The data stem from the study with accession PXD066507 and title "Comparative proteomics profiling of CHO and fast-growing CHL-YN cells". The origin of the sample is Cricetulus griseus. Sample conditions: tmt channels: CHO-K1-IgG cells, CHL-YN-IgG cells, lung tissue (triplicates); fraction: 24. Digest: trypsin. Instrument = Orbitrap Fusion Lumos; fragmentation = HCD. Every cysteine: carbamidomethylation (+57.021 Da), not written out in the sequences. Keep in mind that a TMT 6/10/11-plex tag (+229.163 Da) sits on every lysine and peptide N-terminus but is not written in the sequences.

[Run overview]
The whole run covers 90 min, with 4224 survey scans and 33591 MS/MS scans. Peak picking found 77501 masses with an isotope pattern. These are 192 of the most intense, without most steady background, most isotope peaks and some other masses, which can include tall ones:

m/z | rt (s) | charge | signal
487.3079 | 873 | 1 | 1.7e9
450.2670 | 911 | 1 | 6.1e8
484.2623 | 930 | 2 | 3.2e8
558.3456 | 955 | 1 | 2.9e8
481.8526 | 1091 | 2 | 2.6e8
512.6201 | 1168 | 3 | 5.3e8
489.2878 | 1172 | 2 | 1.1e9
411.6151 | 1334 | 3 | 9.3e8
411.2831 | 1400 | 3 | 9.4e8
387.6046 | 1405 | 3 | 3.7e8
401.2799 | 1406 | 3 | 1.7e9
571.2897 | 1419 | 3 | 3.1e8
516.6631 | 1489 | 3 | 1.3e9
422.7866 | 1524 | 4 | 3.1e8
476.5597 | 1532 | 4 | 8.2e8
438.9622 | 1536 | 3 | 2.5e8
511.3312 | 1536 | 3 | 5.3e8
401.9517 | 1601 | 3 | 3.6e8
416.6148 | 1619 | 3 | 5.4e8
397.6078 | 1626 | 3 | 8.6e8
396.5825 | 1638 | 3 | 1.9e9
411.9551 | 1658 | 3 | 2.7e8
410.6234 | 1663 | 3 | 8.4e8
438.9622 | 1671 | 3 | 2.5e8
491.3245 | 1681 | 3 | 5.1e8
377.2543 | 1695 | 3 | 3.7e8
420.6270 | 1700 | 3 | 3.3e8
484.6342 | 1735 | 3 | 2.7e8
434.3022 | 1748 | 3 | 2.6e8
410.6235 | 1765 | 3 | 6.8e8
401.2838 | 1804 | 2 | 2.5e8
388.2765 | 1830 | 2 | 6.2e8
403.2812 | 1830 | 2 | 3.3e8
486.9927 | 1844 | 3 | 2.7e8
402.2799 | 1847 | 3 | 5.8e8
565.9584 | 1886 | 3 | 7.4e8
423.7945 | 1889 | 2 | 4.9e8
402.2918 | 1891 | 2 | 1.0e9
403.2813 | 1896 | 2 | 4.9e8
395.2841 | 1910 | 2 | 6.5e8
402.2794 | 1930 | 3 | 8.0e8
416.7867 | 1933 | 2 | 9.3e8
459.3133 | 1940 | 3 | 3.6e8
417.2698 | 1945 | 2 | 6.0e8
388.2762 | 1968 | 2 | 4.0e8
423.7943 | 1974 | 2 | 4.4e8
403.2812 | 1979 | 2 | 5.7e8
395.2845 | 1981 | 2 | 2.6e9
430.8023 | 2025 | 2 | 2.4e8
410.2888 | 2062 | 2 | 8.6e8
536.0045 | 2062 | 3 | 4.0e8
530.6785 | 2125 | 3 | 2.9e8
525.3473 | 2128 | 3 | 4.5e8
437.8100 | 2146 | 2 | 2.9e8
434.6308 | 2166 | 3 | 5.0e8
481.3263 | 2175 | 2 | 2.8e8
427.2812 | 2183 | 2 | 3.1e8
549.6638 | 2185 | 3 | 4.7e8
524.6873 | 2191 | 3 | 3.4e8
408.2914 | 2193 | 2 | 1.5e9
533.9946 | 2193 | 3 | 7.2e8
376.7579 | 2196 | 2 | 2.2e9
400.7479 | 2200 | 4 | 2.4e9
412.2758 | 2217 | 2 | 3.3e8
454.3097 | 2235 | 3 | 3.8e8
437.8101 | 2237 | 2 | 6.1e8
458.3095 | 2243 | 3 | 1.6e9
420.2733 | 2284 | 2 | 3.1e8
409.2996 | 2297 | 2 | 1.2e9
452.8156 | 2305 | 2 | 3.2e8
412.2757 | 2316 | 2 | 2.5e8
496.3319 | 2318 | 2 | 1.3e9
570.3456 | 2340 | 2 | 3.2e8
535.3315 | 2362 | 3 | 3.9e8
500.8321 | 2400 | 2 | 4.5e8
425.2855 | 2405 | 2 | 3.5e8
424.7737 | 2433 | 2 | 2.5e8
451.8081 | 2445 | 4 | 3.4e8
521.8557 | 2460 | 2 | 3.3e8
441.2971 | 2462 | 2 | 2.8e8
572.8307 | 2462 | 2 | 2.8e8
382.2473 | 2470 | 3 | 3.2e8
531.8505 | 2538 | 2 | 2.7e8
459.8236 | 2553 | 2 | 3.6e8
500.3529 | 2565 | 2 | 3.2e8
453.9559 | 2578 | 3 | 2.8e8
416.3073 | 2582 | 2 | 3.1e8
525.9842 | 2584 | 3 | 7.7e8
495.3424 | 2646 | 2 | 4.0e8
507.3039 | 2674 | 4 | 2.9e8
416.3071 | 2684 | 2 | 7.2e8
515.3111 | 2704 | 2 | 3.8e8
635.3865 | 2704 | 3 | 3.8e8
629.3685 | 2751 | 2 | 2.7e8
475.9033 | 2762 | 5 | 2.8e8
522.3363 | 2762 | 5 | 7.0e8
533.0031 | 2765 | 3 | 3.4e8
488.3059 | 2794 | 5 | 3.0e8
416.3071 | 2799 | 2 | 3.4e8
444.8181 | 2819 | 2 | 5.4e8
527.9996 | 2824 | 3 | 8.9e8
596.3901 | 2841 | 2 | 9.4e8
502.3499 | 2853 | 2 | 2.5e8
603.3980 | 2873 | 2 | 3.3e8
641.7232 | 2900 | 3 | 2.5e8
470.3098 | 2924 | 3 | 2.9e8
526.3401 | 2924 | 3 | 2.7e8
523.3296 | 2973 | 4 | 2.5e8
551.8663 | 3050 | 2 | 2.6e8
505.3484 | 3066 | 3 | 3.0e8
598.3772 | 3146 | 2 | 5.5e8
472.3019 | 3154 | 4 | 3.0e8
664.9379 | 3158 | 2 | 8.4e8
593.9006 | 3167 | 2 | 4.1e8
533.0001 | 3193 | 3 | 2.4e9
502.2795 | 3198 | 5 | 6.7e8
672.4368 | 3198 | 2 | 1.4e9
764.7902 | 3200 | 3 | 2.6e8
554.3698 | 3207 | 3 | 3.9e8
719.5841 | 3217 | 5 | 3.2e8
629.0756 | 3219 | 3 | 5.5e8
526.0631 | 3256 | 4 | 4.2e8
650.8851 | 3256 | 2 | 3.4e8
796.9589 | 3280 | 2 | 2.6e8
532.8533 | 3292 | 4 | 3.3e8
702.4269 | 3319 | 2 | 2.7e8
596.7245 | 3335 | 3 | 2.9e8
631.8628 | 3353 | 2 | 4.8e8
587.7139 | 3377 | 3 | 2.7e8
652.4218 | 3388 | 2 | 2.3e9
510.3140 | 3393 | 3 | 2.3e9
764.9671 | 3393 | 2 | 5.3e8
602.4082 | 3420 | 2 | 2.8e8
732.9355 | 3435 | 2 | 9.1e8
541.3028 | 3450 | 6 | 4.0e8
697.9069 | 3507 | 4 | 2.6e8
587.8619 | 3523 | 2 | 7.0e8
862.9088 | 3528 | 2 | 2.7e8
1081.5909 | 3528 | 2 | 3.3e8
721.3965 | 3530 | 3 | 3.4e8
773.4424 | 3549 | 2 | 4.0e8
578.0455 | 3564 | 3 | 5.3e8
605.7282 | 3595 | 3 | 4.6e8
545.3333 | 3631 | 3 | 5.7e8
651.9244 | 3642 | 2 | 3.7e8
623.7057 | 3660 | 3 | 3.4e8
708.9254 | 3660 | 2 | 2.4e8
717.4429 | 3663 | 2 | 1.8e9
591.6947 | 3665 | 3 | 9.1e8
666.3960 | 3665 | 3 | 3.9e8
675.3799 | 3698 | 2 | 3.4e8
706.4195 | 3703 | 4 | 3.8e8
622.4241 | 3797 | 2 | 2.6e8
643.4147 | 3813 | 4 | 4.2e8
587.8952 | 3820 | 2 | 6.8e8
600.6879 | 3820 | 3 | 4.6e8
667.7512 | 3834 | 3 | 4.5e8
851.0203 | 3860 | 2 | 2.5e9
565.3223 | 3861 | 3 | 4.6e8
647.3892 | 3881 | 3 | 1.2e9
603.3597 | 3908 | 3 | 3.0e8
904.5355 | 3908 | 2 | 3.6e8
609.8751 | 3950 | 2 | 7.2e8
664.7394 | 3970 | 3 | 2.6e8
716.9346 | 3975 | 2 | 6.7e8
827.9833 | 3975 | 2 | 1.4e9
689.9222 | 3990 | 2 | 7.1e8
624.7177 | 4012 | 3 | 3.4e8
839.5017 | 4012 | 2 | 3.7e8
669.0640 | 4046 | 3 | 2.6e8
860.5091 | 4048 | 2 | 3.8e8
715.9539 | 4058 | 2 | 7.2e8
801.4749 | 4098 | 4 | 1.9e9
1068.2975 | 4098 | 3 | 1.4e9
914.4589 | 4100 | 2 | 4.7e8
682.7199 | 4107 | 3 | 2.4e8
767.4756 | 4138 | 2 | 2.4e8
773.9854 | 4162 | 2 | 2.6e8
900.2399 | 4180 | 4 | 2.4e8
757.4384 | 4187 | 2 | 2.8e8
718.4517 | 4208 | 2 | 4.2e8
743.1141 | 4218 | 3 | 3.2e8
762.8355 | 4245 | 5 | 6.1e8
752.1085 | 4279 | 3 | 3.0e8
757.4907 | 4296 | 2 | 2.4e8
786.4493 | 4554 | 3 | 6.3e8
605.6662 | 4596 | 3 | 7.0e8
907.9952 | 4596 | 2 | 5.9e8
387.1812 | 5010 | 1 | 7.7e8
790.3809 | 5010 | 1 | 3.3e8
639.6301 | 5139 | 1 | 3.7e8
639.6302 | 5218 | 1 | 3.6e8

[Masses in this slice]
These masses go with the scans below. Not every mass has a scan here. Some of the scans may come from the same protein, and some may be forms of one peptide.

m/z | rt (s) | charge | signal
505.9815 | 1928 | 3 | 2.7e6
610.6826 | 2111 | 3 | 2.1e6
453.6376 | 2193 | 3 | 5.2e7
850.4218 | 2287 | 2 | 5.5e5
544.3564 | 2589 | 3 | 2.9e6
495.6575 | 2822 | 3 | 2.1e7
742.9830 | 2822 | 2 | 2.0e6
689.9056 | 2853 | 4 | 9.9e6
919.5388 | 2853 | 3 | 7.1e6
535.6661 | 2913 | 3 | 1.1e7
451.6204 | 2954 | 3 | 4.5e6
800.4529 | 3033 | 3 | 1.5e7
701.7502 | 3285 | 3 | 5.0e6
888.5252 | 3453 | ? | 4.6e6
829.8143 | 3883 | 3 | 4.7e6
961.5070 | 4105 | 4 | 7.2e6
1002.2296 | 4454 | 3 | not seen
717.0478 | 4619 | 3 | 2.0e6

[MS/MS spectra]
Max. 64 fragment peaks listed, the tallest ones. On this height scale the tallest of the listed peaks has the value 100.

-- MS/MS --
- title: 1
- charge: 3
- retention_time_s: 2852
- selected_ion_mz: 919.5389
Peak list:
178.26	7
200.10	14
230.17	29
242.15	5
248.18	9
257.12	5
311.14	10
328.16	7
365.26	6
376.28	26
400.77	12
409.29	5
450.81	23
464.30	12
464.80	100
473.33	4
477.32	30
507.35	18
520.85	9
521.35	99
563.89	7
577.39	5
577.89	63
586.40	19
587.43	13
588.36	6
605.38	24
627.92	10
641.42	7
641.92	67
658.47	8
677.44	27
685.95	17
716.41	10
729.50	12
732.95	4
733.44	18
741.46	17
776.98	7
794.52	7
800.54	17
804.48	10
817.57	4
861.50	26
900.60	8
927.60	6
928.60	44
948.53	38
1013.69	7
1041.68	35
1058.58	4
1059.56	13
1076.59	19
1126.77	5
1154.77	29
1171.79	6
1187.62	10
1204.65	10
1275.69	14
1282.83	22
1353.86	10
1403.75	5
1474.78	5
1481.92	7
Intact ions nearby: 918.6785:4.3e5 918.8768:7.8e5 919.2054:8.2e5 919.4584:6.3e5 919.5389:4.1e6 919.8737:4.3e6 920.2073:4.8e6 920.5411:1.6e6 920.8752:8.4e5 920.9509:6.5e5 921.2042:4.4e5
Leading candidate: KAAAQLLQAQAQQSGAQQTK
Confidence in the match: firm, 99%
Protein: Septin (Septin11, A0A9J7J874)
Peak assignments: 200.10 int. AQ | 230.17 whole tag | 242.15 int. QL | 257.12 int. QQ | 328.16 int. QAQ | 365.26 b3 2+ | 376.28 y1 | 400.77 b4 2+ | 464.80 b5 2+ | 477.32 y2 | 521.35 b6 2+ | 577.89 b7 2+ | 587.43 b1 | 588.36 y3-NH3 | 605.38 y3 | 641.92 b8 2+ | 658.47 b2 | 677.44 b9 2+ | 716.41 y4-NH3 | 729.50 b3 | 732.95 b10-NH3 2+ | 733.44 y4 | 741.46 b10 2+ | 776.98 b11 2+ | 800.54 b4 | 804.48 y5 | 861.50 y6 | 900.60 a5 | 928.60 b5 | 948.53 y7 | 1013.69 a6 | 1041.68 b6 | 1058.58 y8-H2O | 1059.56 y8-NH3 | 1076.59 y8 | 1126.77 a7 | 1154.77 b7 | 1187.62 y9-NH3 | 1204.65 y9 | 1275.69 y10 | 1282.83 b8 | 1353.86 b9 | 1403.75 y11 | 1474.78 y12 | 1481.92 b10

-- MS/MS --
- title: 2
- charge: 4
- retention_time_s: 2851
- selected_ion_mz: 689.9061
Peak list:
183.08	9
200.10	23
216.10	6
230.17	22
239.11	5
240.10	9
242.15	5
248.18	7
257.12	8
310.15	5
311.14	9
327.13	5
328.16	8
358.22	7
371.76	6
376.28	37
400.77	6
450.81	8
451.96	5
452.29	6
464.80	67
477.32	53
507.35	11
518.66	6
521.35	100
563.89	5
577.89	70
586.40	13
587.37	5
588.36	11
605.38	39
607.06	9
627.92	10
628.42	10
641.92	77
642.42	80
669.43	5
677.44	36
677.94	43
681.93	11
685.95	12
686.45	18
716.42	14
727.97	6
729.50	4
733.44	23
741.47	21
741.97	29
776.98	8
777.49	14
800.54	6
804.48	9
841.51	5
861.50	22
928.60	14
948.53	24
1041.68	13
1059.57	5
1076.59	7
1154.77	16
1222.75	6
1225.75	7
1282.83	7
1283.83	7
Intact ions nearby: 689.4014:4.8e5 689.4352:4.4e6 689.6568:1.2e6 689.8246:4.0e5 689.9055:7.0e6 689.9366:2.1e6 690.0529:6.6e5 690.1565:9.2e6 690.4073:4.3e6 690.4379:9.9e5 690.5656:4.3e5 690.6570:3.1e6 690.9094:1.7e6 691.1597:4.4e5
The same neutral mass as scan 1, in a different charge state and at about the same time. Recurring here: that scan's y1, y2, y3, y4, y5, y6, y7 and y8.
Leading candidate: KAAAQLLQAQAQQSGAQQTK
Confidence in the match: firm, 99%
Protein: Septin (Septin11, A0A9J7J874)
Peak assignments: 200.10 int. AQ | 216.10 int. QS | 230.17 whole tag | 242.15 int. QL | 257.12 int. QQ | 328.16 int. QAQ | 358.22 y4-H2O 2+ | 376.28 y1 | 400.77 b4 2+ | 464.80 b5 2+ | 477.32 y2 | 521.35 b6 2+ | 577.89 b7 2+ | 587.37 y3-H2O | 588.36 y3-NH3 | 605.38 y3 | 641.92 b8 2+ | 642.42 b8 2+ isotope | 677.44 b9 2+ | 677.94 b9 2+ isotope | 716.42 y4-NH3 | 729.50 b3 | 733.44 y4 | 741.47 b10 2+ | 741.97 b10 2+ isotope | 776.98 b11 2+ | 777.49 b11 2+ isotope | 800.54 b4 | 804.48 y5 | 861.50 y6 | 928.60 b5 | 948.53 y7 | 1041.68 b6 | 1059.57 y8-NH3 | 1076.59 y8 | 1154.77 b7 | 1282.83 b8 | 1283.83 b8 isotope

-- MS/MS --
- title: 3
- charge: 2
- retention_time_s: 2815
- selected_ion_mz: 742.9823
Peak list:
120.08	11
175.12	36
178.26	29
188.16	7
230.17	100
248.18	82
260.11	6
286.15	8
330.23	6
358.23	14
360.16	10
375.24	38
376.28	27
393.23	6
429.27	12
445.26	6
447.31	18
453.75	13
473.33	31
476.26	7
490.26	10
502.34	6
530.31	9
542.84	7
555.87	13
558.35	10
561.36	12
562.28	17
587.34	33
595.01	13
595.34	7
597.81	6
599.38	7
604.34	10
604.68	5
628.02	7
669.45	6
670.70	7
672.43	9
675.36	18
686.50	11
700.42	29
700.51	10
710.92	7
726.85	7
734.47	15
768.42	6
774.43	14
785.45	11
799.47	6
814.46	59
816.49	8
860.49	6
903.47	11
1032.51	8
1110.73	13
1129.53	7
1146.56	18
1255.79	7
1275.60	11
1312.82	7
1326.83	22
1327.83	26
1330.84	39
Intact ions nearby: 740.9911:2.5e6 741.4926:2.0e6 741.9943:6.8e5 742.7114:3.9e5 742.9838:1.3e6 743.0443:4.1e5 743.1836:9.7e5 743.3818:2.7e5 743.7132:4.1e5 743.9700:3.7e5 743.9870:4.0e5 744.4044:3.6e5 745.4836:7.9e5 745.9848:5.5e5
Leading candidate: IKPGETILR
Confidence in the match: good, 90%
Protein: rRNA adenine N(6)-methyltransferase (Tfb2m, A0A8C2LEF8)
Peak assignments: 175.12 y1 | 230.17 whole tag | 393.23 y7 2+ | 502.34 y4 | 542.84 b6 2+ | 599.38 b7 2+ | 700.51 b2 | 734.47 precursor-NH3 2+ | 768.42 y7-NH3 | 785.45 y7

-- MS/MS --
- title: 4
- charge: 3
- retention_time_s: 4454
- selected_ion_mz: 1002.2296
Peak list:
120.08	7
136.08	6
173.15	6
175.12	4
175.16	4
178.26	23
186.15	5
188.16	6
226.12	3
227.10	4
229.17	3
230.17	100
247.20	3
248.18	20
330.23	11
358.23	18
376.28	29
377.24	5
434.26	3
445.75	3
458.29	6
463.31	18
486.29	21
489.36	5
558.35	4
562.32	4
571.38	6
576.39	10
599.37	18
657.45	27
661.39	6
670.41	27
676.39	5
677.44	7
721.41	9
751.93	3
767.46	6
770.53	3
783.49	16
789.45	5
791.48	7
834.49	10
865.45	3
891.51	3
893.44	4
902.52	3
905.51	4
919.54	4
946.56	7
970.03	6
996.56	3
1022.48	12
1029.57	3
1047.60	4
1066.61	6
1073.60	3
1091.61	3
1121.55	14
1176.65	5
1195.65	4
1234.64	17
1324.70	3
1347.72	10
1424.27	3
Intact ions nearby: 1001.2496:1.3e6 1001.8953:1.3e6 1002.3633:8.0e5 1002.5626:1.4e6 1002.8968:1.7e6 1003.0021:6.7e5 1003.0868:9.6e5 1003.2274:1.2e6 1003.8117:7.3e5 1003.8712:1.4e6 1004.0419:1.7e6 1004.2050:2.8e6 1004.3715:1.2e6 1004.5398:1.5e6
Leading candidate: QQLALYTEKFEEFQNTLSK
Confidence in the match: firm, 99%
Protein: Alpha-taxilin (Txlna, G3H949)
Peak assignments: 120.08 imm. F | 136.08 imm. Y | 230.17 whole tag | 330.23 a1 | 358.23 b1 | 376.28 y1 | 458.29 a2 | 463.31 y2 | 486.29 b2 | 571.38 a3 | 576.39 y3 | 599.37 b3 | 670.41 b4 | 677.44 y4 | 767.46 b9 2+ | 783.49 b5 | 791.48 y5 | 902.52 y6-NH3 | 905.51 b11 2+ | 919.54 y6 | 946.56 b6 | 970.03 b12 2+ | 996.56 precursor-NH3 3+ | 1047.60 b7 | 1066.61 y7 | 1176.65 b8 | 1195.65 y8 | 1324.70 y9
Probably mixed in: FGLEGCEVLIPALK [z=2] - 434.26 b2 | 489.36 y2 | 657.45 y4 | 676.39 b4 | 770.53 y5 | 893.44 b6 | 1022.48 b7 | 1121.55 b8 | 1234.64 b9 | 1347.72 b10

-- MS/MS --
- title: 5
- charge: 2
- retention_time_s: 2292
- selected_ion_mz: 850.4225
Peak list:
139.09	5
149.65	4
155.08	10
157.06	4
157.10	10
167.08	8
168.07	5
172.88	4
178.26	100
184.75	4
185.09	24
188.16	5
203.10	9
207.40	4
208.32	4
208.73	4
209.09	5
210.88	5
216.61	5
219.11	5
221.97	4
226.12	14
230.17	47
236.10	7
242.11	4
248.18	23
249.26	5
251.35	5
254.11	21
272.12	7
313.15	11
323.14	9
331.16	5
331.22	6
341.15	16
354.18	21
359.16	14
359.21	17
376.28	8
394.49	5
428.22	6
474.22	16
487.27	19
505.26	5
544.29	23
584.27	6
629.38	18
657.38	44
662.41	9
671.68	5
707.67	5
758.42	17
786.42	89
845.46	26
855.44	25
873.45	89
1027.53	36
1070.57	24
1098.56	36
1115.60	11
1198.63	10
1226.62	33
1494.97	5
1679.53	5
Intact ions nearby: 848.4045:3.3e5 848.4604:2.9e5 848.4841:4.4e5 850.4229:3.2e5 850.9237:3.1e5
Leading candidate: EQGLESPGAQPSSSP
Confidence in the match: firm, 99%
Protein: Alpha-taxilin (Txlna, G3H949)
Peak assignments: 155.08 int. PG | 185.09 y2-H2O | 203.10 y2 | 226.12 int. QP | 230.17 whole tag | 242.11 int. SPG | 272.12 y3-H2O | 313.15 int. QPS | 331.22 a1 | 354.18 int. PGAQ | 359.16 y4-H2O | 359.21 b1 | 474.22 y5 | 487.27 b2 | 544.29 b3 | 584.27 y6-H2O | 629.38 a4 | 657.38 b4 | 758.42 a5 | 786.42 b5 | 845.46 a6 | 855.44 b6-H2O | 873.45 b6 | 1027.53 b8 | 1070.57 a9 | 1098.56 b9 | 1198.63 a10 | 1226.62 b10

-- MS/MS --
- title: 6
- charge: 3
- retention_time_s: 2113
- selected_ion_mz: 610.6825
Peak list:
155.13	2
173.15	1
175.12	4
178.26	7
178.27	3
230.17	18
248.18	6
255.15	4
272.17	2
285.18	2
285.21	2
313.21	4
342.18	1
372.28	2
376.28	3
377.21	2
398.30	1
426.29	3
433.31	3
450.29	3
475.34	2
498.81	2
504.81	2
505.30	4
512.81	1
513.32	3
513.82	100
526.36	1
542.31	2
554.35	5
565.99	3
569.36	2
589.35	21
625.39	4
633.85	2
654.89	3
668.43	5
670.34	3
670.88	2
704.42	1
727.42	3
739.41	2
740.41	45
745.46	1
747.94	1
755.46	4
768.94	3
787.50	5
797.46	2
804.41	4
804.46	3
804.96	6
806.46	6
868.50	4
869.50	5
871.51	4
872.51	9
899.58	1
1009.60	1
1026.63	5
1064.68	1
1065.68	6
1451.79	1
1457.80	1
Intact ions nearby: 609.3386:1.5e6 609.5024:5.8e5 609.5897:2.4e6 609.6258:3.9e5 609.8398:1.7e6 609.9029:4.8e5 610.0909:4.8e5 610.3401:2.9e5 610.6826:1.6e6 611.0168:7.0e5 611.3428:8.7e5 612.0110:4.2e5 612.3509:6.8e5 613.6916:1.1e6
Leading candidate: M[+15.9949]LQADPNKVSPR
Confidence in the match: good, 90%
Protein: RNA-splicing ligase RtcB homolog (Rtcb, A0A061IPK2)
Peak assignments: 175.12 y1 | 230.17 whole tag | 255.15 y2-NH3 | 272.17 y2 | 342.18 y3-NH3 | 377.21 b1 | 426.29 b2-CH4SO | 504.81 y7-H2O 2+ | 505.30 y7-NH3 2+ | 513.82 y7 2+ | 554.35 b3-CH4SO | 569.36 int. PNK | 589.35 precursor-CH4SO 3+ | 625.39 b4-CH4SO | 668.43 int. PNKV | 670.88 y10 2+ | 727.42 y11 2+ | 740.41 b5-CH4SO | 755.46 int. PNKVS | 804.41 b5 | 1009.60 y7-NH3 | 1026.63 y7

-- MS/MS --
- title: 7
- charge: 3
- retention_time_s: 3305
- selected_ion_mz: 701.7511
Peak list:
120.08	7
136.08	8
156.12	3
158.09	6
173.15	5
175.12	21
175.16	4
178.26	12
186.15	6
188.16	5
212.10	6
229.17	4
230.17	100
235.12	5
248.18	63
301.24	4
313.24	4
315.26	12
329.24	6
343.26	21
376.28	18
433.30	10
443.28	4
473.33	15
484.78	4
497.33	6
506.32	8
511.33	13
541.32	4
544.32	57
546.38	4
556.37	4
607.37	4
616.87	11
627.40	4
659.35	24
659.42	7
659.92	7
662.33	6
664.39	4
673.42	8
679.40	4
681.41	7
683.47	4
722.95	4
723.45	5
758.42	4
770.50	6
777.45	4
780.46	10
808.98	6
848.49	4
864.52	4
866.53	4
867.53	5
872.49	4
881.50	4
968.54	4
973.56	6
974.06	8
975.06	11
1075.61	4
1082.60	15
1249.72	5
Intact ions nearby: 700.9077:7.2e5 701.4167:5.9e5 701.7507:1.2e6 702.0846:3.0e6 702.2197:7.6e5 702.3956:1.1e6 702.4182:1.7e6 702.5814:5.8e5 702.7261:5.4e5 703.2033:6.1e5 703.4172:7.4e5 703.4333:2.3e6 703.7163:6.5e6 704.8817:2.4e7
Leading candidate: LYTGKPNLVN[+0.9840]GLQAR
Confidence in the match: firm, 99%
Protein: Ergosterol biosynthesis 28 (Erg28, A0A8C2LSP8)
Peak assignments: 136.08 imm. Y | 158.09 y1-NH3 | 175.12 y1 | 230.17 whole tag | 315.26 a1 | 343.26 b1 | 506.32 b2 | 511.33 b5 2+ | 544.32 y5 | 607.37 b3 | 616.87 b7 2+ | 659.35 y6 | 664.39 b4 | 673.42 b8 2+ | 679.40 int. YTGK | 722.95 b9 2+ | 723.45 b9 2+ isotope | 758.42 y7 | 780.46 b10 2+ | 808.98 b11 2+ | 872.49 y14-NH3 2+ | 1082.60 y10

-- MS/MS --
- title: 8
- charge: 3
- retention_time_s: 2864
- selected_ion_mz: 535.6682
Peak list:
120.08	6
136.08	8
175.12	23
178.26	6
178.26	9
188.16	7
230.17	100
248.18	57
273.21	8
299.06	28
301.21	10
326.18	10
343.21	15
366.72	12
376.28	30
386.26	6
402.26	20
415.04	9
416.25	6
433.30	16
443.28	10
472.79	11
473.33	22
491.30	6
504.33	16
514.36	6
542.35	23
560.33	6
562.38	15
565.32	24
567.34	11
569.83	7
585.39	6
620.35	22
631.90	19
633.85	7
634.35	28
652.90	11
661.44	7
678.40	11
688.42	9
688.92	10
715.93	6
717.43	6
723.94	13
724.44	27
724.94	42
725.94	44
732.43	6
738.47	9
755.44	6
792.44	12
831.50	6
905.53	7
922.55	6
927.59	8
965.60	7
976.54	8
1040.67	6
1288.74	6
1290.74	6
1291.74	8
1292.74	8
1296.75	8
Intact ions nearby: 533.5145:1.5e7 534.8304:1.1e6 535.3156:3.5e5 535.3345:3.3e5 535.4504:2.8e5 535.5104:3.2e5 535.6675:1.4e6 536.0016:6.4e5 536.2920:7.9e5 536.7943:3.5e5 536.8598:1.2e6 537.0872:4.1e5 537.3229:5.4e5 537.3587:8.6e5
Leading candidate: ATYINLKPAR
Confidence in the match: firm, 99%
Protein: CUE domain containing 2 (Cuedc2, A0A061IC25)
Peak assignments: 136.08 imm. Y | 175.12 y1 | 230.17 whole tag | 273.21 a1 | 301.21 b1 | 326.18 y3-NH3 | 343.21 y3 | 402.26 b2 | 565.32 b3 | 585.39 int. NLK | 631.90 b7 2+ | 652.90 y9 2+ | 678.40 b4 | 792.44 b5 | 905.53 b6 | 927.59 y6 | 1040.67 y7

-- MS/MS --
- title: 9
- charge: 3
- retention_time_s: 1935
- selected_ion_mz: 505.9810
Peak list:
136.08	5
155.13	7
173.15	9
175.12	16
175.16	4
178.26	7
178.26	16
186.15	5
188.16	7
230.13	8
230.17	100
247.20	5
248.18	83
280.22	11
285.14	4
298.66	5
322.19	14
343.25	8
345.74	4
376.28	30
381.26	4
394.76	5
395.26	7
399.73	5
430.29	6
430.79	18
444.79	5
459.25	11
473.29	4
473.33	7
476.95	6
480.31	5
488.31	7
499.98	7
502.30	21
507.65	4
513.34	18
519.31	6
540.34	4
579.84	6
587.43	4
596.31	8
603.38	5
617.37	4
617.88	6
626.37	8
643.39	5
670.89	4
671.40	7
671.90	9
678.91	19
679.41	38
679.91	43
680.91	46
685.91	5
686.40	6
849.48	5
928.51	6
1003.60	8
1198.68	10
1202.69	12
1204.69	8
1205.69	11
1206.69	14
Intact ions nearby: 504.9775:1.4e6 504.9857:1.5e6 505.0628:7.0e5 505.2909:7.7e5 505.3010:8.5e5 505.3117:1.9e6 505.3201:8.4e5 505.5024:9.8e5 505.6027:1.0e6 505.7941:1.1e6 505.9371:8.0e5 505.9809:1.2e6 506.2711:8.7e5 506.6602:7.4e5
Leading candidate: KMGIDHK
Confidence in the match: good, 90%
Protein: RNA-splicing ligase RtcB homolog (Rtcb, A0A061IPK2)
Peak assignments: 230.17 whole tag | 376.28 y1 | 444.79 b4 2+ | 499.98 precursor-H2O 3+ | 502.30 b5 2+ | 513.34 y2 | 587.43 b1 | 1003.60 b5

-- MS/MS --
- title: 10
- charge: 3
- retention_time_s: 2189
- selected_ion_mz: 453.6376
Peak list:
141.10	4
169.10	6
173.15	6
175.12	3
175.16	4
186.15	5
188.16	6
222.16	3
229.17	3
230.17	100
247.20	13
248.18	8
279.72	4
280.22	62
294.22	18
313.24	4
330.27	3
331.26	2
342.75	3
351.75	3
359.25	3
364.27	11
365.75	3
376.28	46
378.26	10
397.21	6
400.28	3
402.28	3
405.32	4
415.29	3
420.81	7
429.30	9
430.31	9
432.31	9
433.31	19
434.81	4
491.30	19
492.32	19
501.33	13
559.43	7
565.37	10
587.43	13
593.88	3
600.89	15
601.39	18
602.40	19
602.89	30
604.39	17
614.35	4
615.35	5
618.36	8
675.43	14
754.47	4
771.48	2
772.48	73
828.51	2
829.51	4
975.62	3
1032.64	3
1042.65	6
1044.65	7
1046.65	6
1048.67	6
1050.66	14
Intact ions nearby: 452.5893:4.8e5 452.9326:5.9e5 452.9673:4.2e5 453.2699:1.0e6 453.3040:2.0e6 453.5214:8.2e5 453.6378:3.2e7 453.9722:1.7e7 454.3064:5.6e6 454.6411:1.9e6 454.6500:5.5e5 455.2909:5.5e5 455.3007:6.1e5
Leading candidate: not identified

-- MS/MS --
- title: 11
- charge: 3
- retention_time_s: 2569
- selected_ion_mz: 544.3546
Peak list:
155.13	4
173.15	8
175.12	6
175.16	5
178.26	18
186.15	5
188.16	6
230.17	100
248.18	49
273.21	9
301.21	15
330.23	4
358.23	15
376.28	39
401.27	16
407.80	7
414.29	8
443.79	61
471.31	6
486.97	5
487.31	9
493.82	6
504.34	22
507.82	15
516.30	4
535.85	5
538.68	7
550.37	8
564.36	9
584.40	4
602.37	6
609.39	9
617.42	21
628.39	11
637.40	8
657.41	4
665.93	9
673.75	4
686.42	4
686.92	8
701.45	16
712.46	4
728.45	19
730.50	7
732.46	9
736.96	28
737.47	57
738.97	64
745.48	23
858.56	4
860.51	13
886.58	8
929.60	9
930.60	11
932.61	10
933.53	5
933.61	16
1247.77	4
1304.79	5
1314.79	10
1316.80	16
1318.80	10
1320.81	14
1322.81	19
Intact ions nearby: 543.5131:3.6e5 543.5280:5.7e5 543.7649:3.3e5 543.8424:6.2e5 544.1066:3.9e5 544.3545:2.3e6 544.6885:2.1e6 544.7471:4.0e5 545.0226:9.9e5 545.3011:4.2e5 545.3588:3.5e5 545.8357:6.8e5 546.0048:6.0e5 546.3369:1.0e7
Leading candidate: AIKDQLQK
Confidence in the match: firm, 99%
Protein: Nuclear distribution protein nudE homolog 1 isoform X1 (Nde1, G3HFN0)
Peak assignments: 230.17 whole tag | 273.21 a1 | 301.21 b1 | 376.28 y1 | 414.29 b2 | 443.79 b4 2+ | 487.31 y2-NH3 | 504.34 y2 | 507.82 b5 2+ | 538.68 precursor-NH3 3+ | 564.36 b6 2+ | 609.39 y6 2+ | 617.42 y3 | 628.39 b7 2+ | 657.41 y7-NH3 2+ | 665.93 y7 2+ | 728.45 y4-NH3 | 745.48 y4 | 860.51 y5 | 886.58 b4

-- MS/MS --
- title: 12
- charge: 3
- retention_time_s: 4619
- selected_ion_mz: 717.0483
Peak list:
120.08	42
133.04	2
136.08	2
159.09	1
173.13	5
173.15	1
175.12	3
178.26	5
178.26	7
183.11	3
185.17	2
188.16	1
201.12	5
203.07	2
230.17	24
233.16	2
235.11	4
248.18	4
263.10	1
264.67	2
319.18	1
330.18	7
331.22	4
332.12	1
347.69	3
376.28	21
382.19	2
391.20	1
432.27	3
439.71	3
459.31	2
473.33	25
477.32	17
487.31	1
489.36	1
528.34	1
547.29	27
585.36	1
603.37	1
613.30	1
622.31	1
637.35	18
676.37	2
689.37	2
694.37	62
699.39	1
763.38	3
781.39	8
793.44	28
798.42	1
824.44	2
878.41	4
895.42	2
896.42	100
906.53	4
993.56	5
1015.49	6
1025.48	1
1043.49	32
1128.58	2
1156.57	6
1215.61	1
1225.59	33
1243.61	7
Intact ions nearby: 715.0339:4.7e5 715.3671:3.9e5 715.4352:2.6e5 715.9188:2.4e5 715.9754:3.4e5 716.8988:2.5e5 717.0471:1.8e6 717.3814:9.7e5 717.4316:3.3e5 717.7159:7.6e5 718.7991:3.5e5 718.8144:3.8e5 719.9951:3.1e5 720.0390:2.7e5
Leading candidate: TTDFSDFLSIVGCTK
Confidence in the match: firm, 99%
Protein: Cysteine and histidine-rich domain-containing protein 1 (Chordc1, G3I8H9)
Peak assignments: 120.08 imm. F | 133.04 imm. C(cam) | 173.13 int. LS-CO | 183.11 int. LS-H2O | 201.12 int. LS | 203.07 int. SD | 230.17 whole tag | 235.11 int. FS | 263.10 int. DF | 319.18 y3 2+ | 331.22 b1 | 376.28 y1 | 432.27 b2 | 459.31 y2-H2O | 477.32 y2 | 547.29 b3 | 637.35 y3 | 676.37 y4-H2O | 763.38 b5-H2O | 781.39 b5 | 793.44 y5 | 878.41 b6-H2O | 896.42 b6 | 906.53 y6 | 993.56 y7 | 1015.49 a7 | 1025.48 b7-H2O | 1043.49 b7 | 1128.58 a8 | 1156.57 b8 | 1215.61 a9 | 1225.59 b9-H2O | 1243.61 b9

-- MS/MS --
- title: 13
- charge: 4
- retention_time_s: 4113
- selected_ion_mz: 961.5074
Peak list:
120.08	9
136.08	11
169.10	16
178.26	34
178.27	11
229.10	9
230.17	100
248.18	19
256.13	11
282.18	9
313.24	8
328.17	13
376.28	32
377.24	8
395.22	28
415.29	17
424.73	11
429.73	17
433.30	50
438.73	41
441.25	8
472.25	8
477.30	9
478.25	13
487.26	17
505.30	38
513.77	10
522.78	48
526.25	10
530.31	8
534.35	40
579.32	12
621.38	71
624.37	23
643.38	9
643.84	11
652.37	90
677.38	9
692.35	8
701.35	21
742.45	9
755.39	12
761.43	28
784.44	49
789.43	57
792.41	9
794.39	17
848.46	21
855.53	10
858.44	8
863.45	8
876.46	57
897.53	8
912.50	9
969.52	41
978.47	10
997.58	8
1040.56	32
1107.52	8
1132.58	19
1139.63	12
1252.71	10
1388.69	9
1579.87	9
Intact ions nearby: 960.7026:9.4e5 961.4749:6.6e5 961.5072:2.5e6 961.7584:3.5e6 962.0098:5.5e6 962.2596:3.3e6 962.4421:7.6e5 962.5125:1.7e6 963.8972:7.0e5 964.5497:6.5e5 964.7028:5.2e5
Leading candidate: FGAFHSPALEDADFDGKPMVLVAGQYSTGK
Confidence in the match: firm, 99%
Protein: EH domain-containing protein 2 isoform X2 (LOC100764187, A0A8C2QKU1)
Peak assignments: 120.08 imm. F | 136.08 imm. Y | 169.10 int. PA | 229.10 int. PM | 230.17 whole tag | 256.13 int. SPA | 282.18 int. PAL | 328.17 int. PMV | 376.28 y1 | 377.24 b1 | 395.22 b5 2+ | 415.29 y2-H2O | 429.73 b6-H2O 2+ | 433.30 y2 | 438.73 b6 2+ | 441.25 int. PMVL | 477.30 a3 | 478.25 b7-H2O 2+ | 487.26 b7 2+ | 505.30 b3 | 513.77 b8-H2O 2+ | 522.78 b8 2+ | 526.25 int. PALED | 530.31 int. DGK | 534.35 y3 | 579.32 b9 2+ | 621.38 y4 | 624.37 a4 | 643.38 int. GKPM | 643.84 b10 2+ | 652.37 b4 | 677.38 int. FDGK | 692.35 b11-H2O 2+ | 701.35 b11 2+ | 755.39 b17 3+ | 761.43 a5 | 784.44 y5 | 789.43 b5 | 794.39 b13 2+ | 848.46 a6 | 858.44 b6-H2O | 876.46 b6 | 912.50 y6 | 969.52 y7 | 997.58 y15 2+ | 1040.56 y8 | 1132.58 b17 2+ | 1139.63 y9 | 1252.71 y10 | 1579.87 y13

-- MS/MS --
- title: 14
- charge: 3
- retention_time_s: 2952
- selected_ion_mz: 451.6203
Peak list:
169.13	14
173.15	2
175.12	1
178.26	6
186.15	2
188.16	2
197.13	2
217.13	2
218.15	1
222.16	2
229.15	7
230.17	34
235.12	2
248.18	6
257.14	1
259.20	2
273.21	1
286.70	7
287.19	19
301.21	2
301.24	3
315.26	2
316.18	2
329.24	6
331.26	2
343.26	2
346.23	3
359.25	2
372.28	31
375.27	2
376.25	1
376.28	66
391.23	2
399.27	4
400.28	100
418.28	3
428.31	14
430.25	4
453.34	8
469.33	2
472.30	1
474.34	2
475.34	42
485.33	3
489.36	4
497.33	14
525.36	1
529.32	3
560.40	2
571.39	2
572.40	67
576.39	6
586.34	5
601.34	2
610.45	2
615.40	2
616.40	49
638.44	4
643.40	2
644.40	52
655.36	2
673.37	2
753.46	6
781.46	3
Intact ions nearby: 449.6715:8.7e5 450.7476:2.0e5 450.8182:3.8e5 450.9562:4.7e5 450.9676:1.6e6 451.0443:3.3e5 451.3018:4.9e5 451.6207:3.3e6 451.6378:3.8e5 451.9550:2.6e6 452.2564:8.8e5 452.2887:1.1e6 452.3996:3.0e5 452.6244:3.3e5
Leading candidate: GIPFHPVK
Confidence in the match: firm, 99%
Protein: tRNA (uracil-5-)-methyltransferase homolog A (Trmt2a, G3HEQ2)
Peak assignments: 169.13 int. PV-CO | 197.13 int. PV | 230.17 whole tag | 235.12 int. HP | 259.20 a1 | 286.70 y3 2+ | 287.19 b1 | 359.25 y1-NH3 | 372.28 a2 | 376.28 y1 | 391.23 b5 2+ | 400.28 b2 | 469.33 a3 | 475.34 y2 | 497.33 b3 | 572.40 y3 | 616.40 a4 | 644.40 b4 | 753.46 a5 | 781.46 b5

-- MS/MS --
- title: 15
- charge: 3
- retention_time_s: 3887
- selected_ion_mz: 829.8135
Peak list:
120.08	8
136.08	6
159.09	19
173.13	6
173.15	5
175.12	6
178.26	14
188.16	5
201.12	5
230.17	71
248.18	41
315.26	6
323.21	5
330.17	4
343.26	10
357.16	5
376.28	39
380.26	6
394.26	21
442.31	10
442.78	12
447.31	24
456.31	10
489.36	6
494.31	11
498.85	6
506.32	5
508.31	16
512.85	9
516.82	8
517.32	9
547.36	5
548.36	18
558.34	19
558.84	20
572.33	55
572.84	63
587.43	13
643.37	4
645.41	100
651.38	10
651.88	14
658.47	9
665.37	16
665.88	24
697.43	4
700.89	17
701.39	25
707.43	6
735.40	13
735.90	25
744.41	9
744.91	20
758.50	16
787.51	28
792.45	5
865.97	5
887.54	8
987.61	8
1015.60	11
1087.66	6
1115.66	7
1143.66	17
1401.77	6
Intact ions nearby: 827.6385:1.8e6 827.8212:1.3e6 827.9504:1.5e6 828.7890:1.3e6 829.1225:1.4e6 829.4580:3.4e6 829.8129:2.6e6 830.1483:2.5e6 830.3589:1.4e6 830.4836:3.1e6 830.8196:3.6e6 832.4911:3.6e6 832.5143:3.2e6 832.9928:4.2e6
Leading candidate: KAEPMQWASLELPTAK
Confidence in the match: firm, 99%
Protein: Cysteine and histidine-rich domain-containing protein 1 (Chordc1, G3I8H9)
Peak assignments: 159.09 imm. W | 173.13 int. SL-CO | 201.12 int. SL | 230.17 whole tag | 323.21 y4 2+ | 330.17 int. SLE | 357.16 int. PMQ | 376.28 y1 | 394.26 b3 2+ | 442.78 b4 2+ | 447.31 y2 | 508.31 b5 2+ | 548.36 y3 | 572.33 b6 2+ | 572.84 b6 2+ isotope | 587.43 b1 | 645.41 y4 | 658.47 b2 | 665.37 b7 2+ | 665.88 b7 2+ isotope | 700.89 b8 2+ | 701.39 b8 2+ isotope | 735.40 b9-H2O 2+ | 744.41 b9 2+ | 758.50 y5 | 787.51 b3 | 887.54 y6 | 987.61 a5 | 1015.60 b5 | 1087.66 y8 | 1115.66 a6 | 1143.66 b6

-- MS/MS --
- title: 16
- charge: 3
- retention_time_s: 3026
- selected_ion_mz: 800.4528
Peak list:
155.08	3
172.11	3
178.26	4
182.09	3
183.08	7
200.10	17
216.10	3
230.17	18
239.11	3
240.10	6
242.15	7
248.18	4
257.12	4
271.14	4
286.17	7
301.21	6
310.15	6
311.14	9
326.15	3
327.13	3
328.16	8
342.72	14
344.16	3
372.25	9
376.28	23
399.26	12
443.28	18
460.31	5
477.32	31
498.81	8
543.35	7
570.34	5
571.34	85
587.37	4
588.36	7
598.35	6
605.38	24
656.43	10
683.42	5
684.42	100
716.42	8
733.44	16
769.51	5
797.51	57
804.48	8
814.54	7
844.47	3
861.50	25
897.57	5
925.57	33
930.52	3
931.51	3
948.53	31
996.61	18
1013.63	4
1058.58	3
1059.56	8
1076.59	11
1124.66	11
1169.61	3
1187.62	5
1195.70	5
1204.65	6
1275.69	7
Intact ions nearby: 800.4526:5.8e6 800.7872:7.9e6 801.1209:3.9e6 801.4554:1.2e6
Compared with scan 1, the neutral mass is about 357.26 Da lighter. Recurring here: scan 1's y3, y4, y5, y6, y7, y8, y9 and y10. Shifted by that mass: that scan's b2 to 301.21 (b1 here), b3 to 372.25 (b2 here), b4 to 443.28 (b3 here), b5 to 571.34 (b4 here), b6 to 684.42 (b5 here).
Leading candidate: AAAQLLQAQAQQSGAQQTK
Confidence in the match: firm, 99%
Protein: Septin (Septin11, A0A9J7J874)
Peak assignments: 172.11 int. AQ-CO | 200.10 int. AQ | 216.10 int. QS | 230.17 whole tag | 242.15 int. QL | 257.12 int. QQ | 271.14 int. AAQ | 301.21 b1 | 326.15 int. QQS-H2O | 328.16 int. QAQ | 344.16 int. QQS | 372.25 b2 | 376.28 y1 | 443.28 b3 | 477.32 y2 | 543.35 a4 | 571.34 b4 | 587.37 y3-H2O | 588.36 y3-NH3 | 605.38 y3 | 656.43 a5 | 684.42 b5 | 716.42 y4-NH3 | 733.44 y4 | 769.51 a6 | 797.51 b6 | 804.48 y5 | 844.47 y6-NH3 | 861.50 y6 | 897.57 a7 | 925.57 b7 | 930.52 y7-H2O | 931.51 y7-NH3 | 948.53 y7 | 996.61 b8 | 1058.58 y8-H2O | 1059.56 y8-NH3 | 1076.59 y8 | 1124.66 b9 | 1187.62 y9-NH3 | 1195.70 b10 | 1204.65 y9 | 1275.69 y10

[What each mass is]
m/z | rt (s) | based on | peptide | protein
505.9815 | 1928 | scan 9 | KMGIDHK | Rtcb
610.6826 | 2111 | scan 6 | M[+15.9949]LQADPNKVSPR | Rtcb
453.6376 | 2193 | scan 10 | unknown | -
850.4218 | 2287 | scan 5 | EQGLESPGAQPSSSP | Txlna
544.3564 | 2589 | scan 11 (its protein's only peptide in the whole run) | AIKDQLQK | Nde1 (rests on one peptide)
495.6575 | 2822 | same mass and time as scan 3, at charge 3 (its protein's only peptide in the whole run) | IKPGETILR | Tfb2m (rests on one peptide)
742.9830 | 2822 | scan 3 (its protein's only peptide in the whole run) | IKPGETILR | Tfb2m (rests on one peptide)
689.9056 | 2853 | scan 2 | KAAAQLLQAQAQQSGAQQTK | Septin11
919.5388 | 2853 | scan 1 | KAAAQLLQAQAQQSGAQQTK | Septin11
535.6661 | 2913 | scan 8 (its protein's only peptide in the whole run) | ATYINLKPAR | Cuedc2 (rests on one peptide)
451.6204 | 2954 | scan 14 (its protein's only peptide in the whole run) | GIPFHPVK | Trmt2a (rests on one peptide)
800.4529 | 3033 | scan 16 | AAAQLLQAQAQQSGAQQTK | Septin11
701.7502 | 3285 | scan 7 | LYTGKPNLVN[+0.9840]GLQAR | Erg28
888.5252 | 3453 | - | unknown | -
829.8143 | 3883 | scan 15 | KAEPMQWASLELPTAK | Chordc1
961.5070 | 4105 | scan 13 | FGAFHSPALEDADFDGKPMVLVAGQYSTGK | EH domain-containing protein 2 isoform X2 (A0A8C2QKU1)
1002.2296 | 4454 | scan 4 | QQLALYTEKFEEFQNTLSK | Txlna
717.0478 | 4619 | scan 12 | TTDFSDFLSIVGCTK | Chordc1

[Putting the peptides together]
- Scans 1, 2 and 16: 2 peptides of Septin (Septin11, A0A9J7J874). These scans cover residues 401-420 of its 464 residues.
- Scans 4 and 5: 2 peptides of Alpha-taxilin (Txlna, G3H949). These scans cover residues 385-403 and 513-527 of its 557 residues.
- Scans 6 and 9: 2 peptides of RNA-splicing ligase RtcB homolog (Rtcb, A0A061IPK2). These scans cover residues 199-210 and 245-251 of its 505 residues.
- Scans 12 and 15: 2 peptides of Cysteine and histidine-rich domain-containing protein 1 (Chordc1, G3I8H9). These scans cover residues 47-61 and 306-321 of its 332 residues.